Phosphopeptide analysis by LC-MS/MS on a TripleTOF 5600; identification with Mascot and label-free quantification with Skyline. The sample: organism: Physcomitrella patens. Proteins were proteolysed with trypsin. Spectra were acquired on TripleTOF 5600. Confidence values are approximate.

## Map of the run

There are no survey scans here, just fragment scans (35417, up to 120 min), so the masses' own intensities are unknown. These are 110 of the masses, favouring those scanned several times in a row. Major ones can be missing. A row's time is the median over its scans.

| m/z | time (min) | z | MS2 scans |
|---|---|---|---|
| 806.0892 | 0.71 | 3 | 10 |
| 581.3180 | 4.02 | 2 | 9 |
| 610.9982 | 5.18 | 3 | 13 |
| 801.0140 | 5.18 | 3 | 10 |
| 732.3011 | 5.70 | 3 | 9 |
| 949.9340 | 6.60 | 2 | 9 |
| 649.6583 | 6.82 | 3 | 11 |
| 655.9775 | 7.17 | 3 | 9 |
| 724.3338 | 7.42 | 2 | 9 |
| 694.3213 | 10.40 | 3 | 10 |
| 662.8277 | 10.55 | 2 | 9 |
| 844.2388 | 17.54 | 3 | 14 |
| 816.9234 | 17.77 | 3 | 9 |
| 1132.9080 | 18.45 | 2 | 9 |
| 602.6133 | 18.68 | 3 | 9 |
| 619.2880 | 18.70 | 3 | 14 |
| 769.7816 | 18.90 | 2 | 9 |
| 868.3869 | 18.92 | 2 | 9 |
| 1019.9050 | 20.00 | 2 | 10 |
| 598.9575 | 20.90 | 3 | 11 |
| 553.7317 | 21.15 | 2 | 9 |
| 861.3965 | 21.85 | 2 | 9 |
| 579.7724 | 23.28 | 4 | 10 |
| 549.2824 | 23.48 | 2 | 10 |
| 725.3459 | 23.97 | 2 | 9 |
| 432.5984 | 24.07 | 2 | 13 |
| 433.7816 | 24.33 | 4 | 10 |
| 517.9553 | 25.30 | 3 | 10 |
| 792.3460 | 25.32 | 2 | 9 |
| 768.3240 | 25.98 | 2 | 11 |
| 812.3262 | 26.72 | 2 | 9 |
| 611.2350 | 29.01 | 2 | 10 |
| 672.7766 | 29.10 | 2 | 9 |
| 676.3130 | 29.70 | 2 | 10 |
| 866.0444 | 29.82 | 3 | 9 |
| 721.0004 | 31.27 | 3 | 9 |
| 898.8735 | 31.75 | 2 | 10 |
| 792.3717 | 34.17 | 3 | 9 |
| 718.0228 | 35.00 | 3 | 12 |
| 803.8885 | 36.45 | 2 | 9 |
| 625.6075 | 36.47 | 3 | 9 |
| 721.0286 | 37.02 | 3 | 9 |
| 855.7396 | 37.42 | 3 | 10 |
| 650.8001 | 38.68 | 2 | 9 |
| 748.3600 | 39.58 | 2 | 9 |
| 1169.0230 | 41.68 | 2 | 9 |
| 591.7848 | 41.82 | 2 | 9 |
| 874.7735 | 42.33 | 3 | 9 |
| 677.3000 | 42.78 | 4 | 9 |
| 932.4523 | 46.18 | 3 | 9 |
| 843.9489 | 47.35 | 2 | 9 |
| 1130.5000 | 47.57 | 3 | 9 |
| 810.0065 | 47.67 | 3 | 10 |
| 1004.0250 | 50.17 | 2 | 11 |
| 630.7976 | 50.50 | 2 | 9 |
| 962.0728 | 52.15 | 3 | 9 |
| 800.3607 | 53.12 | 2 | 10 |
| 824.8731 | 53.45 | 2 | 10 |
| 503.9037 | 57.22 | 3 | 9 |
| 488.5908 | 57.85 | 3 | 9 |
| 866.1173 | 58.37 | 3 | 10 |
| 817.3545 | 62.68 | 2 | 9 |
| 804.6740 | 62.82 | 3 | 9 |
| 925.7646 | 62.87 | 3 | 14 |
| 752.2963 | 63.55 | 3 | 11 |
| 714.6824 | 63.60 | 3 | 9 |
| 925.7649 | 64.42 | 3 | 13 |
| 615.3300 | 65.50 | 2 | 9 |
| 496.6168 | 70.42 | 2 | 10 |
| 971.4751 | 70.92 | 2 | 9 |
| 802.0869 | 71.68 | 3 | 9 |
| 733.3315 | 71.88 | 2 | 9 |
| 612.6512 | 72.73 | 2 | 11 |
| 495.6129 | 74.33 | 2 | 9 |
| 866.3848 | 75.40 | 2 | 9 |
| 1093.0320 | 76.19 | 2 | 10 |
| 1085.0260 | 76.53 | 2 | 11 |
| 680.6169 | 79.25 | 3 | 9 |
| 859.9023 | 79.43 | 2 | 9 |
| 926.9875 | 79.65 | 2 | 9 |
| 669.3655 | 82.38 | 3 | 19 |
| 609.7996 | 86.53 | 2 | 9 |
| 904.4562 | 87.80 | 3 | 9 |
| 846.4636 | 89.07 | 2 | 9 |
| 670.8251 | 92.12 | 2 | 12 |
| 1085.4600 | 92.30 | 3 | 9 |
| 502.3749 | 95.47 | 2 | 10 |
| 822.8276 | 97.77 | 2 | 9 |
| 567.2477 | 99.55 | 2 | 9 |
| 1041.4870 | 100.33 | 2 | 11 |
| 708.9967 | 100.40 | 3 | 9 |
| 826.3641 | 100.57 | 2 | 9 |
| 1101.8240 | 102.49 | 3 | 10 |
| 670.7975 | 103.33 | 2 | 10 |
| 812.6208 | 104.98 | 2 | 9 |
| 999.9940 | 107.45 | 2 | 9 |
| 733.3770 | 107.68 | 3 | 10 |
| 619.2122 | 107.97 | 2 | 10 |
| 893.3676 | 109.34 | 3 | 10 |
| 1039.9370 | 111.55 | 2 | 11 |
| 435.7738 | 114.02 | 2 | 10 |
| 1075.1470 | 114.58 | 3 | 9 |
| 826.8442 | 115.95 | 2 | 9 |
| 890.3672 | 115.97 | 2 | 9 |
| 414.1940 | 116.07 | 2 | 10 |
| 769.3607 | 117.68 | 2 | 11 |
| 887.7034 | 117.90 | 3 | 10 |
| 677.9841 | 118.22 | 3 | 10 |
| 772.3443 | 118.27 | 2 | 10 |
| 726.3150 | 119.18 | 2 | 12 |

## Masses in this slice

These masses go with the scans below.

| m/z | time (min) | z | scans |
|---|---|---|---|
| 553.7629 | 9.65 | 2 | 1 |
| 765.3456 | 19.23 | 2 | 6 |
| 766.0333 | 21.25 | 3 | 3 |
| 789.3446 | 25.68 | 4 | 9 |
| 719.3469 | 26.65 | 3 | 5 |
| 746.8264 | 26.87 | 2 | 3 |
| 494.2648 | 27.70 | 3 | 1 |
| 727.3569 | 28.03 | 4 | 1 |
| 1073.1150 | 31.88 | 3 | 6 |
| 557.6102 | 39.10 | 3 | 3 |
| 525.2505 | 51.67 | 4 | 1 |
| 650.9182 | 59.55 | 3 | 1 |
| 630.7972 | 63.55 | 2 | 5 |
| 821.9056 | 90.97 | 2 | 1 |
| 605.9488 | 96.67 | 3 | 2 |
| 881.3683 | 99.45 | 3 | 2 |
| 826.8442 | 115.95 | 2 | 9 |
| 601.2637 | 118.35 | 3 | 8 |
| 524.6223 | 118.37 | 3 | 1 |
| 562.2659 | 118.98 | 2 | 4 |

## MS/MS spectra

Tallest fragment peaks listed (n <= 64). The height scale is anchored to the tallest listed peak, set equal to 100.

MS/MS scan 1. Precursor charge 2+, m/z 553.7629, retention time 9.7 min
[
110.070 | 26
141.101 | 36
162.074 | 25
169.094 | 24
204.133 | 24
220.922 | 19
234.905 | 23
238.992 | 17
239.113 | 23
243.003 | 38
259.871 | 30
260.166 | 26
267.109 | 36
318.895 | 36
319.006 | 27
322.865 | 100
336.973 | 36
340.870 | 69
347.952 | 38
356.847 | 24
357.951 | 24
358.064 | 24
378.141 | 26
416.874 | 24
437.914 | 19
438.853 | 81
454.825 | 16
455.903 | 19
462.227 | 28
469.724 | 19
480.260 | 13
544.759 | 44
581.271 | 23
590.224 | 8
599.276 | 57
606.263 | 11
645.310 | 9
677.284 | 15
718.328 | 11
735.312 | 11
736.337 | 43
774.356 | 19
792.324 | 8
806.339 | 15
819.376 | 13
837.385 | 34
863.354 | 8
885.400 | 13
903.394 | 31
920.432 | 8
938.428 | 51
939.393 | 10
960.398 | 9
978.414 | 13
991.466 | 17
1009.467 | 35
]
Labelled peaks: y5 599.276, y8 938.428, precursor-H2O++ 544.759, y6 736.337, a2 141.101, y9 1009.467, y7 837.385, b8 903.394, y4 462.227, H immonium 110.070, b2 169.094, y2 204.133, y5-H2O 581.271, y8++ 469.724, b7 774.356, y9-H2O 991.466, b8-H2O 885.400, y7-H2O 819.376, y6-H2O 718.328, b6 645.310, b9 960.398, y8-H2O 920.432
Best match: PATTHHEEGK (prob. 0.99)

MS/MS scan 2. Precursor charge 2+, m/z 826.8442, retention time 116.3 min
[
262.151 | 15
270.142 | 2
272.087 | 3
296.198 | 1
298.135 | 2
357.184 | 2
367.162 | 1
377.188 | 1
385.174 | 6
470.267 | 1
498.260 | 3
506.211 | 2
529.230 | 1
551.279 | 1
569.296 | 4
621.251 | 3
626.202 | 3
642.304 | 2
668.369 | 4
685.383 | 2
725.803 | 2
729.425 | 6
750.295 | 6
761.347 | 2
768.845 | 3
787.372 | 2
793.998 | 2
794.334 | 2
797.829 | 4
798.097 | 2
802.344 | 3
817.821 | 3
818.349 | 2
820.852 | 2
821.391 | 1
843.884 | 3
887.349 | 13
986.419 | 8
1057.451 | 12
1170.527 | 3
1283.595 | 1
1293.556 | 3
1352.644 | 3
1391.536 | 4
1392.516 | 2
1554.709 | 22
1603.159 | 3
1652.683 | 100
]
Labelled peaks: precursor 1652.683, y2 262.151, y7 887.349, y9 1057.451, y8 986.419, b4-H3PO4 385.174, y6 750.295, b12 1391.536, b6-H3PO4 569.296, b7-H3PO4 668.369, b3-H3PO4 272.087, y12-H3PO4 1352.644, b12-H3PO4 1293.556, y10 1170.527, y5 621.251, b5-H3PO4 498.260, y4 506.211, y12++ 725.803, y11++ 642.304, y9++ 529.230
Best match: SDS(ph)LLAVHEDEDSR (prob. 0.80); else S(ph)DSLLAVHEDEDSR (prob. 0.15)
Localization is not certain.

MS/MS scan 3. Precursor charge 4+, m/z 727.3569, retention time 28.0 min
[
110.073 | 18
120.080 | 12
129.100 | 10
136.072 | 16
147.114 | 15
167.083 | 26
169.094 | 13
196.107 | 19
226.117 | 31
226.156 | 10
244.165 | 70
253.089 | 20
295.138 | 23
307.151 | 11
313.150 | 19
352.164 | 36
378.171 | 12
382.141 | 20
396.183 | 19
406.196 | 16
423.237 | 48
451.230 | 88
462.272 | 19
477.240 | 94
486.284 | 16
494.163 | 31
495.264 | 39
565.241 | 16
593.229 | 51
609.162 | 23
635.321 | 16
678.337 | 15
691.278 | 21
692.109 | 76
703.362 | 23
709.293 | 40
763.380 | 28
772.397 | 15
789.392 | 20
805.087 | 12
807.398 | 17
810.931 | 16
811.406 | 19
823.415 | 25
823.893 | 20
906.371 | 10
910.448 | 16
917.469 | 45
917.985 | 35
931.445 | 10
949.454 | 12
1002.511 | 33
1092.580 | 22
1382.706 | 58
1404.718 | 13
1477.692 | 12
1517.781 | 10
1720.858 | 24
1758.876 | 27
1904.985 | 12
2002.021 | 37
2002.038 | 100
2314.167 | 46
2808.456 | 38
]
Labelled peaks: y18 2002.038, y2 244.165, b5 593.229, y21 2314.167, y16++ 917.469, b5-H3PO4 495.264, b4 494.163, y15 1720.858, PSQ-H2O internal 295.138, PSQ internal 313.150, b4-H3PO4 396.183, H immonium 110.073, b8-H3PO4 807.398, y4 486.284, y8 910.448, y1 147.114, y22+++ 805.087, y17 1904.985, y2-H2O 226.156
Best match: TS(ph)PQVPSQPAISNRPQLDTAHDELPK (prob. 0.65); else T(ph)SPQVPSQPAISNRPQLDTAHDELPK (prob. 0.25)
Localization is not certain.

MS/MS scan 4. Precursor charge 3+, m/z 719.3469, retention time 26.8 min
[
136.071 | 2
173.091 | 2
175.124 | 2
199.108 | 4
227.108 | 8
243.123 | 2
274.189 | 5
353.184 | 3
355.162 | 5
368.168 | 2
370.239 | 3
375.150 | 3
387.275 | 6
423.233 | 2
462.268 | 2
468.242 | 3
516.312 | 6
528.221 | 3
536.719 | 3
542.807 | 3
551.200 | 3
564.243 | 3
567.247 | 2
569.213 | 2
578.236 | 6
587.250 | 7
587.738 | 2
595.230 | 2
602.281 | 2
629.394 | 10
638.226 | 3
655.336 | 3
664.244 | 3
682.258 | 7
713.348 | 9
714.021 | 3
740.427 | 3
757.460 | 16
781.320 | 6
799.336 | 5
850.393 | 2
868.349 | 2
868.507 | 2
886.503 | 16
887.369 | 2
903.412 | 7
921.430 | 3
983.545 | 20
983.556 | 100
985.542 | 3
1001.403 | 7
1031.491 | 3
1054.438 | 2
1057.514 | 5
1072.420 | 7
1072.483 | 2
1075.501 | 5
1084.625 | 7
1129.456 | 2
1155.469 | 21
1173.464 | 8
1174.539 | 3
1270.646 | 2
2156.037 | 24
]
Labelled peaks: y8 983.556, precursor 2156.037, b11-H2O 1155.469, y6 757.460, y7 886.503, y5 629.394, precursor-H2O+++ 713.348, b11 1173.464, b6-H2O 682.258, b10 1072.420, b11++ 587.250, b9 1001.403, b9-H3PO4 903.412, b11-H2O++ 578.236, y3 387.275, b7-H2O 781.320, y4 516.312, b7 799.336, PEQ internal 355.162, b11-H3PO4 1075.501, y2 274.189, TP internal 199.108, y3-NH3 370.239, y9++ 542.807, SDAT internal 375.150, b10++ 536.719, y6-NH3 740.427, b6-H3PO4 602.281, b10-H2O 1054.438, b5-H2O 595.230, y11 1270.646, b8-H2O 868.349
Best match: SRS(ph)TTSVSDATPEQIEIVR (prob. 0.55); else SRST(ph)TSVSDATPEQIEIVR (prob. 0.20); else S(ph)RSTTSVSDATPEQIEIVR (prob. 0.15); else SRSTT(ph)SVSDATPEQIEIVR (prob. 0.10)
Localization is not certain.

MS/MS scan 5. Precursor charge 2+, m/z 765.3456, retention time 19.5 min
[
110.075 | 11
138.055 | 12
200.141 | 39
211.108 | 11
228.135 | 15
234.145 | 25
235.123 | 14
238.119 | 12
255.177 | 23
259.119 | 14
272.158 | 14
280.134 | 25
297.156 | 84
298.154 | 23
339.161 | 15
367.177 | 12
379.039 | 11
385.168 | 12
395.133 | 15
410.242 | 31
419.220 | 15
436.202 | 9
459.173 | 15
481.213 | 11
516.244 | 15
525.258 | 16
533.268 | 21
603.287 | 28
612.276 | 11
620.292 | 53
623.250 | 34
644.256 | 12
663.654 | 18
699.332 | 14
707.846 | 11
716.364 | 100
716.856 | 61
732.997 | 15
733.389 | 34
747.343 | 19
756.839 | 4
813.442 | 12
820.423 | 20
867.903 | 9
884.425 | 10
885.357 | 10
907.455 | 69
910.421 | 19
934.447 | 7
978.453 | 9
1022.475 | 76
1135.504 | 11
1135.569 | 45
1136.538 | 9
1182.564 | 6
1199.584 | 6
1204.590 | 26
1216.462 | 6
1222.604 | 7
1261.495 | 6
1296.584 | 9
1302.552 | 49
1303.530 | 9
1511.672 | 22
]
Labelled peaks: precursor-H3PO4++ 716.364, b3-H3PO4 297.156, y10 1022.475, y9 907.455, y6 620.292, y12 1302.552, y11 1135.569, a2 200.141, y7 733.389, b5 623.250, b4-H3PO4 410.242, y12-H3PO4 1204.590, y2 234.145, y5 533.268, y8 820.423, b5-H3PO4 525.258, b2 228.135, b3 395.133, y4 419.220, y5-NH3 516.244, b7-H3PO4 699.332, b2-NH3 211.108, precursor-NH3++ 756.839
Best match: NLS(ph)LDSSLSNNASK (prob. 0.99)

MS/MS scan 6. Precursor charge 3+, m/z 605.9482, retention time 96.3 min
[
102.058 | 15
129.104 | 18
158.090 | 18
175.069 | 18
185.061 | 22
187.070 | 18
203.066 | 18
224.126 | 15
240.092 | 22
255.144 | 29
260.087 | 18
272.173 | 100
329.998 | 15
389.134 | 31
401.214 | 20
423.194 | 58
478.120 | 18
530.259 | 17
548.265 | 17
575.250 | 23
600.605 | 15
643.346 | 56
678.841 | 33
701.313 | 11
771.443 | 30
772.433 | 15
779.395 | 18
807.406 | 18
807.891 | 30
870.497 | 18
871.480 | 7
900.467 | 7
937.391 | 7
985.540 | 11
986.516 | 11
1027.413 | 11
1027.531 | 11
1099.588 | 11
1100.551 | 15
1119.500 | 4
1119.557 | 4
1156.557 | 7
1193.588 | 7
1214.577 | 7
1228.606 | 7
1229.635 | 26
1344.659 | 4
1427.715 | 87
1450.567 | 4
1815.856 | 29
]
Labelled peaks: y2 272.173, y12 1427.715, y5 643.346, y11++ 678.841, b4 389.134, y6 771.443, y2-NH3 255.144, y3 401.214, y1-NH3 158.090, a2 175.069, b2 203.066, b3 260.087, y14++ 807.406, y7 870.497, y4 530.259, y8 985.540, b10-H2O 1027.413, y9 1099.588, y10 1228.606
Best match: DSGEAQENDVKLEEPR (prob. 0.99)

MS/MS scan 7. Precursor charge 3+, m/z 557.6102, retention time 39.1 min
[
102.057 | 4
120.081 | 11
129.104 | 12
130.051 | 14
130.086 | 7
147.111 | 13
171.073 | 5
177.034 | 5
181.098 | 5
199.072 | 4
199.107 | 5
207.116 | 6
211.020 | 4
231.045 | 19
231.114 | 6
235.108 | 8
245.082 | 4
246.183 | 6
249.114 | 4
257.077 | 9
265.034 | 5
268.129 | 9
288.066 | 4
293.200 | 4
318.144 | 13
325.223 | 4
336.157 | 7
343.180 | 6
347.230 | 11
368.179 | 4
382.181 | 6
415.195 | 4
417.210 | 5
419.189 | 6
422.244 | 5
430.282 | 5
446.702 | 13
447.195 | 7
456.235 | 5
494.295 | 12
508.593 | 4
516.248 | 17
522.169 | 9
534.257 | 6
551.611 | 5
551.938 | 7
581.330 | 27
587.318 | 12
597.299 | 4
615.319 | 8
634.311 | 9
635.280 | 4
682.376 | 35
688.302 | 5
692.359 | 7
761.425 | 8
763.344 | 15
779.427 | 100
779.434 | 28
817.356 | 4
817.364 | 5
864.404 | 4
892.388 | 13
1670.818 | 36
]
Labelled peaks: y7 779.427, precursor 1670.818, y6 682.376, y5 581.330, b4 763.344, b5++ 446.702, b5 892.388, TSF-H2O internal 318.144, y1 147.111, y4 494.295, y1-H2O 129.104, y3 347.230, F immonium 120.081, LC(gsh) internal 522.169, y7-H2O 761.425, SF internal 235.108, precursor-NH3+++ 551.938, y1-NH3 130.086, TSF internal 336.157, PTSFT internal 534.257, b4++ 382.181, y2 246.183, PT-H2O internal 181.098, precursor-H2O+++ 551.611, PT internal 199.107
Best match: KLC(gsh)LEPTSFTVK (prob. 0.85)

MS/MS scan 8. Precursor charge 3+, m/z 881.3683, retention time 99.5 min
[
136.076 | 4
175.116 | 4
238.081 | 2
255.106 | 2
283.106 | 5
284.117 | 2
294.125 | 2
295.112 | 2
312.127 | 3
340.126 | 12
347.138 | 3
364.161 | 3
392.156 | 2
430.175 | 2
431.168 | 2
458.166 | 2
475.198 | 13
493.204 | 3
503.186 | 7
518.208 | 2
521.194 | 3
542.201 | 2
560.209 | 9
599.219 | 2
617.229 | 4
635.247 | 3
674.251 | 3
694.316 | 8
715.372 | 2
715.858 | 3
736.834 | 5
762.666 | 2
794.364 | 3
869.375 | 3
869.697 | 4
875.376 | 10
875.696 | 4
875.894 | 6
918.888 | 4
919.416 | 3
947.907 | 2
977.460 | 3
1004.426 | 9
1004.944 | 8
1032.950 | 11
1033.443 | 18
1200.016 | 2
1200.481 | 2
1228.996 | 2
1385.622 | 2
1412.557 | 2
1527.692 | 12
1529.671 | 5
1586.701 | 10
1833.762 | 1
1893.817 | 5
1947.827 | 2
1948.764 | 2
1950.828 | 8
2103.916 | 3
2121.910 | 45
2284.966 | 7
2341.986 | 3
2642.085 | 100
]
Labelled peaks: precursor 2642.085, y24 2121.910, y23++ 13C 1033.443, b5-H2O 340.126, y23++ 1032.950, y17 1586.701, y18++ 875.376, y22++ 1004.426, b7-H2O 560.209, y21 1950.828, y6 694.316, b6-H2O 503.186, y25 2284.966, y16 1529.671, b4-H2O 283.106, y15++ 736.834, y20 1893.817, y1 175.116, precursor-NH3+++ 875.696, b8-H2O 617.229, Y immonium 136.076, y19++ 918.888, b6 521.194, b9-H2O 674.251, b8 635.247, y26 2341.986, y4-NH3 493.204, y24-H2O 2103.916, y9-NH3 977.460, b24 1948.764, y14 1385.622, y27++ 1200.016
Best match: EGGGGYGGGGGSYGGSGGGGYGSRPSYGDR (prob. 0.99)

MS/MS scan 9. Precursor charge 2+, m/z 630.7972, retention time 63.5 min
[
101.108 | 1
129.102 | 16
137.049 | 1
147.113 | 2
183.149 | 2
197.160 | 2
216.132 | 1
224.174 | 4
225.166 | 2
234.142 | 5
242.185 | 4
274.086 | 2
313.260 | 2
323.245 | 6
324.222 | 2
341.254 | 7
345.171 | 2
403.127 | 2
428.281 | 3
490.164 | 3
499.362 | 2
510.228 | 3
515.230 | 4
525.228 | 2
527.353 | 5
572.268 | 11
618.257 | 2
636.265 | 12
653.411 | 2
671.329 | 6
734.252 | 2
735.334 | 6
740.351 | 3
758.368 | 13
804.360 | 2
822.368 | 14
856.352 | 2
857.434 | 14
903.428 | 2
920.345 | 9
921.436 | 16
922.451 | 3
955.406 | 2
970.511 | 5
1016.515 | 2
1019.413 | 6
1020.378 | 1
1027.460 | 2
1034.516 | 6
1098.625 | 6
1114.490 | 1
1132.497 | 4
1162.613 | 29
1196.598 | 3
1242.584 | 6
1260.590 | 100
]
Labelled peaks: precursor 1260.590, y1-H2O 129.102, y9-H3PO4 921.436, y8-H3PO4 822.368, y6-H3PO4 636.265, y8 920.345, b3 341.254, y10-H3PO4 1034.516, y9 1019.413, b3-H2O 323.245, y7-H3PO4 735.334, y2 234.142, b5 527.353, b2 242.185, b2-H2O 224.174, y10 1132.497, b4 428.281, y4 510.228, a5 499.362, b9 1027.460, b10-H3PO4 1016.515, a3 313.260, b7-H3PO4 653.411, y6 734.252, y3-H2O 345.171, y1 147.113, y8-CH4SO 856.352, a1 101.108, y2-H2O 216.132, b10 1114.490
Best match: KLVSVGS(ph)M(ox)ESK (prob. 0.98)

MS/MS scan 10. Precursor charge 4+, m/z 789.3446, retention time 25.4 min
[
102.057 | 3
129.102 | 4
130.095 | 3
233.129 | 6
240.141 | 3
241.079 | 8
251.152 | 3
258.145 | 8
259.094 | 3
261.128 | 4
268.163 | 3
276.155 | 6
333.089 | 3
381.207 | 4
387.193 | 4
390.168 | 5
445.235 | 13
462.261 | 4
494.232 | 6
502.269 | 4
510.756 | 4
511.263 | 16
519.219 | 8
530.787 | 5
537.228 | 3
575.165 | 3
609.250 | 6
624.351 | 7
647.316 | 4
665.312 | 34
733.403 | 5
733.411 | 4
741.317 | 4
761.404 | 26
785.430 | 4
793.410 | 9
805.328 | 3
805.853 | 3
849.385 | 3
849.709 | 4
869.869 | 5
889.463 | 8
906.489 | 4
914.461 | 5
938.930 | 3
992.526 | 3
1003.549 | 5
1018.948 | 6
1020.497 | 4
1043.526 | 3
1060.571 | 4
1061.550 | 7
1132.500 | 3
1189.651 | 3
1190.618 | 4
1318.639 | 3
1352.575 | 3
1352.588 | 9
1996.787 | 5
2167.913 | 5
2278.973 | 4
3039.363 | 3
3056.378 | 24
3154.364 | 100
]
Labelled peaks: precursor 3154.364, y5 665.312, b7-H3PO4 761.404, b5-H3PO4 511.263, b8-H3PO4++ 445.235, b12-H3PO4 1352.588, y6 793.410, b8-H3PO4 889.463, y2-H2O 258.145, b6-H3PO4 624.351, b8++ 494.232, y17++ 1018.948, b5 609.250, y2 276.155, y8 1003.549, y9++ 530.787, PYE internal 390.168, b17-H3PO4 1996.787, b15-H3PO4++ 869.869, y18 2167.913, b9-H3PO4 1020.497, y8++ 502.269, b13-H3PO4++ 741.317, y19-NH3 2278.973, y1-H2O 129.102, b9-H3PO4++ 510.756, y7 906.489, y9 1060.571, y5-H2O 647.316, b7-H3PO4++ 381.207, y3-H2O 387.193, EE internal 259.094, y21+++ 849.385, b20-H3PO4++ 1132.500, LH internal 251.152, y16++ 938.930, C(cam)GD internal 333.089, y11 1318.639, GPL internal 268.163, y9-NH3 1043.526
Best match: IGS(ph)RDLHQMC(cam)GDEQEEEGPLKPYEEK (prob. 0.99)

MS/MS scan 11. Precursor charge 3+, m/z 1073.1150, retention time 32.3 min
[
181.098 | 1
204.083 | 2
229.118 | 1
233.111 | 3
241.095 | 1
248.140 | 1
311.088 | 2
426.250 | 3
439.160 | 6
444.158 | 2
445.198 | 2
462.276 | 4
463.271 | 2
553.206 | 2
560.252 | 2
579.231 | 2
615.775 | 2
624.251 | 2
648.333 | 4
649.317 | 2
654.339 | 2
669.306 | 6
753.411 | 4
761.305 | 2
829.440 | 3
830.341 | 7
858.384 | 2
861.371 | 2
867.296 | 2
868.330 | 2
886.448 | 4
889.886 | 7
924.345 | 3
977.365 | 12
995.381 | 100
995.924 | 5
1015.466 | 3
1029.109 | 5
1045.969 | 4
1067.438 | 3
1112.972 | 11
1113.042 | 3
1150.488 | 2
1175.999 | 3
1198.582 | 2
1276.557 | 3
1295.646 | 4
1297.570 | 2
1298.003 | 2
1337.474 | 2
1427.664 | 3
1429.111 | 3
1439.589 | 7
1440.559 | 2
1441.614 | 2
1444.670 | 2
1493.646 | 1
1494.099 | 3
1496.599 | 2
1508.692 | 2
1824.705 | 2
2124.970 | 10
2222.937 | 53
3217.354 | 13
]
Labelled peaks: b11 995.381, y22 2222.937, b11-H2O 977.365, y22-H3PO4 2124.970, b15 1439.589, y18++ 889.886, b3 439.160, y8 886.448, y13 1295.646, y13++ 648.333, b10 924.345, y7 829.440, precursor-NH3+++ 1067.438, y24++ 1175.999, y2 233.111, y12 1198.582, b20-H3PO4 1824.705, y17++ 861.371, y27++ 1297.570, b5 553.206, b6 624.251, b16 1496.599, b32-H3PO4++ 1493.646, EV internal 229.118
Best match: M(ox)YQGGAGGEGAPPSYGGSDS(ph)PPSGAGPKIEEVD (prob. 0.65); else M(ox)YQGGAGGEGAPPSYGGS(ph)DSPPSGAGPKIEEVD (prob. 0.20)
Localization is not certain.

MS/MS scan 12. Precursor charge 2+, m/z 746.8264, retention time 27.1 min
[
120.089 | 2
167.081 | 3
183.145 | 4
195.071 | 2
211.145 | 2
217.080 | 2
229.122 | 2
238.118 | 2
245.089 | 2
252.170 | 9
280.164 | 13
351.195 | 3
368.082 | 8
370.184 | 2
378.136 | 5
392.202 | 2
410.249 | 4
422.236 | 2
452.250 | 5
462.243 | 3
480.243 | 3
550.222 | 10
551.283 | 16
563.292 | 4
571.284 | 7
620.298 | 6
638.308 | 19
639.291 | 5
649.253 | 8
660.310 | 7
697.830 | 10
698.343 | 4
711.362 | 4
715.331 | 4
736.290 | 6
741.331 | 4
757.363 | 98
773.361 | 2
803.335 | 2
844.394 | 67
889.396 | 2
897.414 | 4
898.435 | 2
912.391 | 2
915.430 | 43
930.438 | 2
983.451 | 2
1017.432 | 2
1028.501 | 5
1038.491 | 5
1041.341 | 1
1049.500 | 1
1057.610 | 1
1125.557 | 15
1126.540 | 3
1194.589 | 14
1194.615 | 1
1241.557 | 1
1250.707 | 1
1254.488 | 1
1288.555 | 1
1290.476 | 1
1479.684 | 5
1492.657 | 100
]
Labelled peaks: y6 757.363, y7 844.394, y8 915.430, b7-H3PO4 638.308, b6-H3PO4 551.283, y10 1125.557, y11-H3PO4 1194.589, precursor-H3PO4++ 697.830, b6 649.253, b3 368.082, y5 660.310, b7 736.290, y9 1028.501, y10++ 563.292, y8-H2O 897.414, b5-H3PO4 480.243, y6-H2O++ 370.184, PI internal 211.145, b9-H2O 912.391, b10 1017.432, b12 1288.555
Best match: AES(ph)PIASPPSRDW (prob. 0.99)

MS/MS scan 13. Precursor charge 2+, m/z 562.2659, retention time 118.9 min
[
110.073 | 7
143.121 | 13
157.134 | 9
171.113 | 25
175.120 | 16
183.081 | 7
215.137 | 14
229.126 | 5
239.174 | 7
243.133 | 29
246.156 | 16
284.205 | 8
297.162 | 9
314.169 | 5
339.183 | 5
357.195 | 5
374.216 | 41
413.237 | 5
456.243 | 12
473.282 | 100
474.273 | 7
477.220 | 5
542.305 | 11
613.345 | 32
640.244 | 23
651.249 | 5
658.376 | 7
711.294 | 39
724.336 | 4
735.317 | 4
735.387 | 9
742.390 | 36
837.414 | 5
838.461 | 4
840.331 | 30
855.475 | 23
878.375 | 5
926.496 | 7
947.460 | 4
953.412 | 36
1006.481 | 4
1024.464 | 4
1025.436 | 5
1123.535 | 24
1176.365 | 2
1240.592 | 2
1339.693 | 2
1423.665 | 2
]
Labelled peaks: y4 374.216, y9 953.412, y8 840.331, b2 171.113, precursor 1123.535, y1 175.120, y2 246.156, a2 143.121, y6 542.305, y10-H3PO4 926.496, y2-NH3 229.126, y4-NH3 357.195, y9++ 477.220, b9 878.375, y10 1024.464
Best match: VALMS(ph)PAGAAR (prob. 0.55)

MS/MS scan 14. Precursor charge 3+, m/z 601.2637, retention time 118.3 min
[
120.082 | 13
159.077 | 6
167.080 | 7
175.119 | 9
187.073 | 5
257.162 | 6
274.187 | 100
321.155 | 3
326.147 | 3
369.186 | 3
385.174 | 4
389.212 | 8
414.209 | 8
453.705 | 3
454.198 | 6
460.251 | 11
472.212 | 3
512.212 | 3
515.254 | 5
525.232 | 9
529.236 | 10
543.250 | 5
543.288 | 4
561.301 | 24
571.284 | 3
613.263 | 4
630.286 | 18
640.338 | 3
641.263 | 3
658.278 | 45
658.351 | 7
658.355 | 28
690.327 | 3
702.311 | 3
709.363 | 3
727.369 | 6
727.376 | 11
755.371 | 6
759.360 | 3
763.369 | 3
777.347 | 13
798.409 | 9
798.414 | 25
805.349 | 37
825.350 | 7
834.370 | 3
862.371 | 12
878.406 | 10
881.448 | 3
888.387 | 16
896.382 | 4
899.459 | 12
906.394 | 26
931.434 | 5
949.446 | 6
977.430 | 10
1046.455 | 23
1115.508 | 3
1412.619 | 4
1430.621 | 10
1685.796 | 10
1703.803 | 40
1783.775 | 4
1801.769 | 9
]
Labelled peaks: y2 274.187, b6 658.278, b7 805.349, b8 906.394, y5 561.301, b10-H3PO4 1046.455, a6 630.286, b8-H2O 888.387, F immonium 120.082, a7 777.347, y9-H3PO4 899.459, y4 460.251, y7-H3PO4 727.376, b14-H3PO4 1430.621, b5 529.236, b9 977.430, y8-H3PO4 798.409, y1 175.119, precursor 1801.769, y3 389.212, b4 414.209, y6 658.351, y7 825.350, y2-NH3 257.162, a2 159.077, b2 187.073, PTAD internal 385.174, y5-H2O 543.288, y8 896.382, ARDE internal 472.212, y6-H2O 640.338, b5-NH3 512.212, b8++ 453.705
Best match: DAARDEFTAS(ph)PTADVR (prob. 0.99)

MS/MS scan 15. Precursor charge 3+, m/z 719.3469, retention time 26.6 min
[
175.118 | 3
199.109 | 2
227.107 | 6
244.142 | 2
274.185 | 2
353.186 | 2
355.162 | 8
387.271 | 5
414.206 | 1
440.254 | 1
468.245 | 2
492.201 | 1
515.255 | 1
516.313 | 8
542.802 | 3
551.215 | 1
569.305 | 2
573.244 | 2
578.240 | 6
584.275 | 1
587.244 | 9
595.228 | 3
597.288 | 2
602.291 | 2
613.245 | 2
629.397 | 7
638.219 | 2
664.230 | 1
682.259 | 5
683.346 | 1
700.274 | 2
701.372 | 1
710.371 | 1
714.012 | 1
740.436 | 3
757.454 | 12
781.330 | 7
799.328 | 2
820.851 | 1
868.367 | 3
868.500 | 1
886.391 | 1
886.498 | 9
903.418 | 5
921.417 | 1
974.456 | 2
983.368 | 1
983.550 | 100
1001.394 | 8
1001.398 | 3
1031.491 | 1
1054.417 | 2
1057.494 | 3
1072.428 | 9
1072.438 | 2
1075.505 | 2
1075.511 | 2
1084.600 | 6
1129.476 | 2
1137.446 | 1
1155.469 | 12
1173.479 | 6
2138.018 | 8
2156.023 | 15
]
Labelled peaks: y8 983.550, precursor 2156.023, y6 757.454, b11-H2O 1155.469, b10 1072.428, y7 886.498, b11++ 587.244, PEQ internal 355.162, b9 1001.394, y4 516.313, y5 629.397, b7-H2O 781.330, b11-H2O++ 578.240, b11 1173.479, y9 1084.600, b9-H3PO4 903.418, b6-H2O 682.259, y3 387.271, y9++ 542.802, b5-H2O 595.228, y6-NH3 740.436, y1 175.118, b10-H3PO4 974.456, PEQIE internal 597.288, b6-H3PO4 602.291, b7 799.328, b11-H3PO4 1075.505, PEQI internal 468.245, y2 274.185, TP internal 199.109, b2 244.142, b6 700.274, b10-H2O 1054.417, PEQIEI internal 710.371, b9-H2O++ 492.201, b4-H3PO4 414.206, b5-H3PO4 515.255, b15++ 820.851
Best match: SRS(ph)TTSVSDATPEQIEIVR (prob. 0.75); else SRST(ph)TSVSDATPEQIEIVR (prob. 0.20)
Localization is not certain.

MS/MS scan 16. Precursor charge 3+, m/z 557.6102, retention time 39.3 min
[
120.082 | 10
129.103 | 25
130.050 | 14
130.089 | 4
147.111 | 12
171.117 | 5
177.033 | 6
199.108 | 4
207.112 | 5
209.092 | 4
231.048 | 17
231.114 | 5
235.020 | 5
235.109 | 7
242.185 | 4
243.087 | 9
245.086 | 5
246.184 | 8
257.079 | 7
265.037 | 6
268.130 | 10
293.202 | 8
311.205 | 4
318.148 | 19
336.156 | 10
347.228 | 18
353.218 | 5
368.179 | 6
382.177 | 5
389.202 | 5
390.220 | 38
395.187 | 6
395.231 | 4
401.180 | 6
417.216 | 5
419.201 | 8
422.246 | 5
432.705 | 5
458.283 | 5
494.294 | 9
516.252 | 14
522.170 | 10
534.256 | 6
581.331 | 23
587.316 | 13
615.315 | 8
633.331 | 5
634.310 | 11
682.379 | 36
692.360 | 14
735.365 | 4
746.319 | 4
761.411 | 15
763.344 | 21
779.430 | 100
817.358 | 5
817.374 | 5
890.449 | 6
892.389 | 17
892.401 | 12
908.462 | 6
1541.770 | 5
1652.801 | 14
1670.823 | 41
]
The same precursor as scan 7 and at about the same time. Shared peaks include scan 7's b5, y1, y2, y3, y4, y5, y6 and y7.
Labelled peaks: y7 779.430, y7++ 390.220, y6 682.379, y1-H2O 129.103, y5 581.331, b4 763.344, y3 347.228, b5 892.389, y7-H2O 761.411, y1 147.111, F immonium 120.082, LC(gsh) internal 522.170, TSF internal 336.156, y4 494.294, y2 246.184, SF internal 235.109, PTSFT internal 534.256, y8-H2O 890.449, y8 908.462, b4++ 382.177, SF-CO internal 207.112, b4-NH3 746.319, PT internal 199.108, b2 242.185
Best match: KLC(gsh)LEPTSFTVK (prob. 0.85)

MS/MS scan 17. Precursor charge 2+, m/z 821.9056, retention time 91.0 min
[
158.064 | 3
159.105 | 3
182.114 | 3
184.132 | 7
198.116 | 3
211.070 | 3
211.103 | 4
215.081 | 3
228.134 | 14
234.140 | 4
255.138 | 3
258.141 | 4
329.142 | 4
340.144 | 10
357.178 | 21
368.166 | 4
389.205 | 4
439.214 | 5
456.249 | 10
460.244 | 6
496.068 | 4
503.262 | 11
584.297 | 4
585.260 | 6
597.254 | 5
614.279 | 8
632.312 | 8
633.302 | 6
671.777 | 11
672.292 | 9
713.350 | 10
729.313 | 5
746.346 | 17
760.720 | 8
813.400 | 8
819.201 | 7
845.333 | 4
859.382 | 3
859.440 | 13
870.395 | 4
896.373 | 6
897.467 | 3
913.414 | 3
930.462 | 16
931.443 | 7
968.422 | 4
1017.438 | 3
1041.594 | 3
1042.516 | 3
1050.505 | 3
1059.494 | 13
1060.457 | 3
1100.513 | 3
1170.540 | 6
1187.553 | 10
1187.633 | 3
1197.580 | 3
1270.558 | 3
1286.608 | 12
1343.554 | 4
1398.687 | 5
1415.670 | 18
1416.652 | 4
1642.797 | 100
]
Labelled peaks: precursor 1642.797, b3 357.178, y12 1415.670, y6 746.346, y8 930.462, b2 228.134, y7 859.440, y9 1059.494, y11 1286.608, y4 503.262, b4 456.249, y10 1187.553, b3-NH3 340.144, b6 713.350, y5 632.312, precursor-NH3++ 813.400, y5-H2O 614.279, y10-NH3 1170.540, y6-NH3 729.313, b4-NH3 439.214, y2-NH3 258.141, b5 584.297, b8 897.467
Best match: VQEVQEAINENNQK (prob. 0.99)

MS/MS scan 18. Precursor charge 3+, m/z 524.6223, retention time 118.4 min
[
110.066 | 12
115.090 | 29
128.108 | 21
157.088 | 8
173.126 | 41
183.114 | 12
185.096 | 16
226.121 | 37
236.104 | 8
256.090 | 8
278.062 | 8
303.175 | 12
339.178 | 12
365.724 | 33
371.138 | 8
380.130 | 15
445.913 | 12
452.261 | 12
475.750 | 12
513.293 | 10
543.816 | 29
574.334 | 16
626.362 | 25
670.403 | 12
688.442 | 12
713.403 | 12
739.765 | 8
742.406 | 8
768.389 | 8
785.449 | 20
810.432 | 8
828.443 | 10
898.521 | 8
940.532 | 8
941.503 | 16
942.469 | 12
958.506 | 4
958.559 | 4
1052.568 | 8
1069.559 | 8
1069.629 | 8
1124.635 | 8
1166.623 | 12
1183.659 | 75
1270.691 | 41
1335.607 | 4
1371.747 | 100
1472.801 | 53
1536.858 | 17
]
Labelled peaks: y12 1371.747, y10 1183.659, y13 1472.801, y11 1270.691, a2 173.126, PQ internal 226.121, y6++ 365.724, y9++ 543.816, y5-NH3 626.362, SP internal 185.096, y8-NH3 941.503, y10-NH3 1166.623, b2-H2O 183.114, y2 303.175, y6-NH3 713.403, y7-NH3 828.443, y4-NH3 513.293, y8-H2O 940.532, y9-NH3 1069.559, y8 958.559
Best match: VTTSPQLDSLARQR (prob. 0.99)

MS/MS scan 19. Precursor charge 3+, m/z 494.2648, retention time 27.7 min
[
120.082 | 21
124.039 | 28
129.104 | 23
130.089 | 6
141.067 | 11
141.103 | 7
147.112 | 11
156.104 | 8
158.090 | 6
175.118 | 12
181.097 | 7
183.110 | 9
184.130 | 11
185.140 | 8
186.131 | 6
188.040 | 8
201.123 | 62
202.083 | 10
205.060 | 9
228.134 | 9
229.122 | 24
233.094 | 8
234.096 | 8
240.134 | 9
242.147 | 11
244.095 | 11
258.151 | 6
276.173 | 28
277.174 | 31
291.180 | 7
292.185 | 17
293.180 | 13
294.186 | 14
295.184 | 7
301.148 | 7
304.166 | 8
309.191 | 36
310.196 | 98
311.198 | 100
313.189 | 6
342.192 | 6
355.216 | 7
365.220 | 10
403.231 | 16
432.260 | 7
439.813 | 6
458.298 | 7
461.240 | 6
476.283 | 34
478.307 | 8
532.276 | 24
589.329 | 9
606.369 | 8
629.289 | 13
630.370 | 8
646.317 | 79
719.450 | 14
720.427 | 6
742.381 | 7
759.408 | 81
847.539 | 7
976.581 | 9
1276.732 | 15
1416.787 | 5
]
Labelled peaks: y2-H2O 276.173, y1-H2O 129.104, F immonium 120.082, y11 1276.732, y2 294.186, y6 719.450, y1 147.112, b2-CH4SO 141.067, y3 365.220, y3++ 183.110, y5-NH3 589.329, y8 976.581, y4 478.307, y5 606.369, y7 847.539, y1-NH3 130.089
Best match: GM(ox)SNVEKIQLAFK (prob. 0.90)

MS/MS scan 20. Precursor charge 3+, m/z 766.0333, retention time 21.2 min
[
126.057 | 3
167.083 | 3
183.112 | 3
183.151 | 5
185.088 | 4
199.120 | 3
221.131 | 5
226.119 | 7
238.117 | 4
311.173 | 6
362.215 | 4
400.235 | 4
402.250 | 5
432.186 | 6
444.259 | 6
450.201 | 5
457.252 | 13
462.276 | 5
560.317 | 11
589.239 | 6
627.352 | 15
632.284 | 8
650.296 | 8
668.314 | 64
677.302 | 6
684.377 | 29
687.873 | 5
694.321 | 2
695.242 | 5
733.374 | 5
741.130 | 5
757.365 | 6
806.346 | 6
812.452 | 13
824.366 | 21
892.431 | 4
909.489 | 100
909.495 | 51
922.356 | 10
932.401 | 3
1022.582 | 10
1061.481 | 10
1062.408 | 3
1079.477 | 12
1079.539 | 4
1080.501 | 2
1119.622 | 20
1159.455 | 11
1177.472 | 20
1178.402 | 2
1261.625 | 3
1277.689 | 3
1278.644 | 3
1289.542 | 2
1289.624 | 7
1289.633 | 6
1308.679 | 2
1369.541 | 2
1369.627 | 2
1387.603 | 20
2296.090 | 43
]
Labelled peaks: y10 909.489, precursor 2296.090, y8 684.377, b8-H3PO4 824.366, b11 1177.472, y12 1119.622, b13 1387.603, y7 627.352, y9 812.452, y5 457.252, b11-H3PO4 1079.477, b11-H2O 1159.455, y12++ 560.317, b8 922.356, y11 1022.582, b22++ 1061.481, PQ internal 226.119, b13-H3PO4 1289.624, b11++ 589.239, y15++ 687.873, precursor-H3PO4+++ 733.374, y4 400.235, y14 1277.689
Best match: FS(ph)PHTNSAPSAPLPQGGIGGPAR (prob. 0.65); else FSPHTNS(ph)APSAPLPQGGIGGPAR (prob. 0.20); else FSPHT(ph)NSAPSAPLPQGGIGGPAR (prob. 0.15)
Localization is not certain.

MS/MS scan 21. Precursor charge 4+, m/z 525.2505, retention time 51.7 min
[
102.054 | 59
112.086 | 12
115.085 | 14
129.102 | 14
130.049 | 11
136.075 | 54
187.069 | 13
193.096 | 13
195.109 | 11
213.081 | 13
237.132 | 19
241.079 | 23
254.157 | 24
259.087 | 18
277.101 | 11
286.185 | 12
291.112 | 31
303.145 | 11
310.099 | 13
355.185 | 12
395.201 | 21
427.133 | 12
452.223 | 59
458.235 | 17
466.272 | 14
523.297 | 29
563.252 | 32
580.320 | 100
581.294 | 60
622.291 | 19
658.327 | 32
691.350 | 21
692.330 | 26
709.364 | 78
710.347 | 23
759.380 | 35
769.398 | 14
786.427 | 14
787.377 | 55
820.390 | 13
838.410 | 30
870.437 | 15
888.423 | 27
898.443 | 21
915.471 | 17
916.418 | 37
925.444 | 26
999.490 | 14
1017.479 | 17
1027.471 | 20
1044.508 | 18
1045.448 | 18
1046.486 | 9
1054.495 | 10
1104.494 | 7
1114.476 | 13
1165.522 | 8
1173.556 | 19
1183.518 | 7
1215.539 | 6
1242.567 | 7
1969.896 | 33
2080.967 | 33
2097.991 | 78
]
Labelled peaks: y5 580.320, y6 709.364, precursor 2097.991, E immonium 102.054, Y immonium 136.075, y17 1969.896, PRPSYG internal 658.327, y7 838.410, y4 523.297, y8 925.444, y6-NH3 692.330, b8-NH3 898.443, y6-H2O 691.350, b9-NH3 1027.471, b11-NH3++ 622.291, b10 1173.556, b9 1044.508, b8++ 458.235, b8 915.471, b7 786.427, y1-H2O 129.102, y3 466.272, b7-NH3 769.398, y7-H2O 820.390, y2-NH3 286.185, R-NH3 immonium 112.086, y6++ 355.185, y9 1054.495, y10-H2O 1165.522, y10 1183.518, b11-H2O 1242.567
Best match: KPRPSYGEEESEEGGYRK (prob. 0.99)

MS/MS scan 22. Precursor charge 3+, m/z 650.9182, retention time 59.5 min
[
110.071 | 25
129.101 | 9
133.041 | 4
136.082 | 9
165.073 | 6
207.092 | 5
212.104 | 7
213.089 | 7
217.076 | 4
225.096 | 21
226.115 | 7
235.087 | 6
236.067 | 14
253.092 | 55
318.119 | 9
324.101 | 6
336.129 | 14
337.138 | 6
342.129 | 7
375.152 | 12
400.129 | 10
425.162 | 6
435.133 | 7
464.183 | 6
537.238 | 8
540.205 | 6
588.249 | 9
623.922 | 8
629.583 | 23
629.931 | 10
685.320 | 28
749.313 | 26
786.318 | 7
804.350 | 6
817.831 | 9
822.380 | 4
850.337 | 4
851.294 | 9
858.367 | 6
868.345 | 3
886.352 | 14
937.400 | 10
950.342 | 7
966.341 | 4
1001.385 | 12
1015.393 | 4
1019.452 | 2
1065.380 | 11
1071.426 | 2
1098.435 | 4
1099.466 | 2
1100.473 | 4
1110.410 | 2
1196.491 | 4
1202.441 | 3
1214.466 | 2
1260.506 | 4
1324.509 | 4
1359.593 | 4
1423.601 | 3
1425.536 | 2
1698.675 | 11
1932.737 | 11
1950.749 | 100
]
Labelled peaks: precursor 1950.749, b2 253.092, y6-CH4SO 685.320, y6 749.313, H immonium 110.071, a2 225.096, b7-CH4SO 886.352, b3-CH4SO 336.129, y8 1001.385, y13 1698.675, b8 1065.380, b3 400.129, y8-CH4SO 937.400, b6 851.294, y5-NH3++ 318.119, y4 537.238, b7 950.342, PDE internal 342.129, b2-H2O 235.087, y7-CH4SO 822.380, y9 1100.473, y10 1260.506, y7-H2O 868.345, b9 1202.441
Best match: DHM(ox)QYC(cam)VDHPDEM(ox)NK (prob. 0.99)

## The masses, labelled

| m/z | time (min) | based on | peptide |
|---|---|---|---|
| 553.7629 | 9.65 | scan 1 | PATTHHEEGK |
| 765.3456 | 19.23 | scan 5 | NLS(ph)LDSSLSNNASK |
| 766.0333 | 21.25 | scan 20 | FS(ph)PHTNSAPSAPLPQGGIGGPAR (site uncertain) |
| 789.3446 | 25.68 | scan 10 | IGS(ph)RDLHQMC(cam)GDEQEEEGPLKPYEEK |
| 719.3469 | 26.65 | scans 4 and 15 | SRS(ph)TTSVSDATPEQIEIVR (site uncertain) |
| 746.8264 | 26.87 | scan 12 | AES(ph)PIASPPSRDW |
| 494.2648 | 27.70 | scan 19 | GM(ox)SNVEKIQLAFK |
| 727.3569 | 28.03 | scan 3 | TS(ph)PQVPSQPAISNRPQLDTAHDELPK (site uncertain) |
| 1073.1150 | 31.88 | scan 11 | M(ox)YQGGAGGEGAPPSYGGSDS(ph)PPSGAGPKIEEVD (site uncertain) |
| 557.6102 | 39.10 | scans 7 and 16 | KLC(gsh)LEPTSFTVK |
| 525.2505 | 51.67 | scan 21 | KPRPSYGEEESEEGGYRK |
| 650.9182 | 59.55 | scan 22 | DHM(ox)QYC(cam)VDHPDEM(ox)NK |
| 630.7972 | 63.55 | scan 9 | KLVSVGS(ph)M(ox)ESK |
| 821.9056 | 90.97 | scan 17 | VQEVQEAINENNQK |
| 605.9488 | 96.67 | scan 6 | DSGEAQENDVKLEEPR |
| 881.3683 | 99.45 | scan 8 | EGGGGYGGGGGSYGGSGGGGYGSRPSYGDR |
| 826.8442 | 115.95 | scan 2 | SDS(ph)LLAVHEDEDSR (site uncertain) |
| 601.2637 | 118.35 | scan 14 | DAARDEFTAS(ph)PTADVR |
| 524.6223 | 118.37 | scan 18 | VTTSPQLDSLARQR |
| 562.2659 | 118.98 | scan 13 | VALMS(ph)PAGAAR (uncertain) |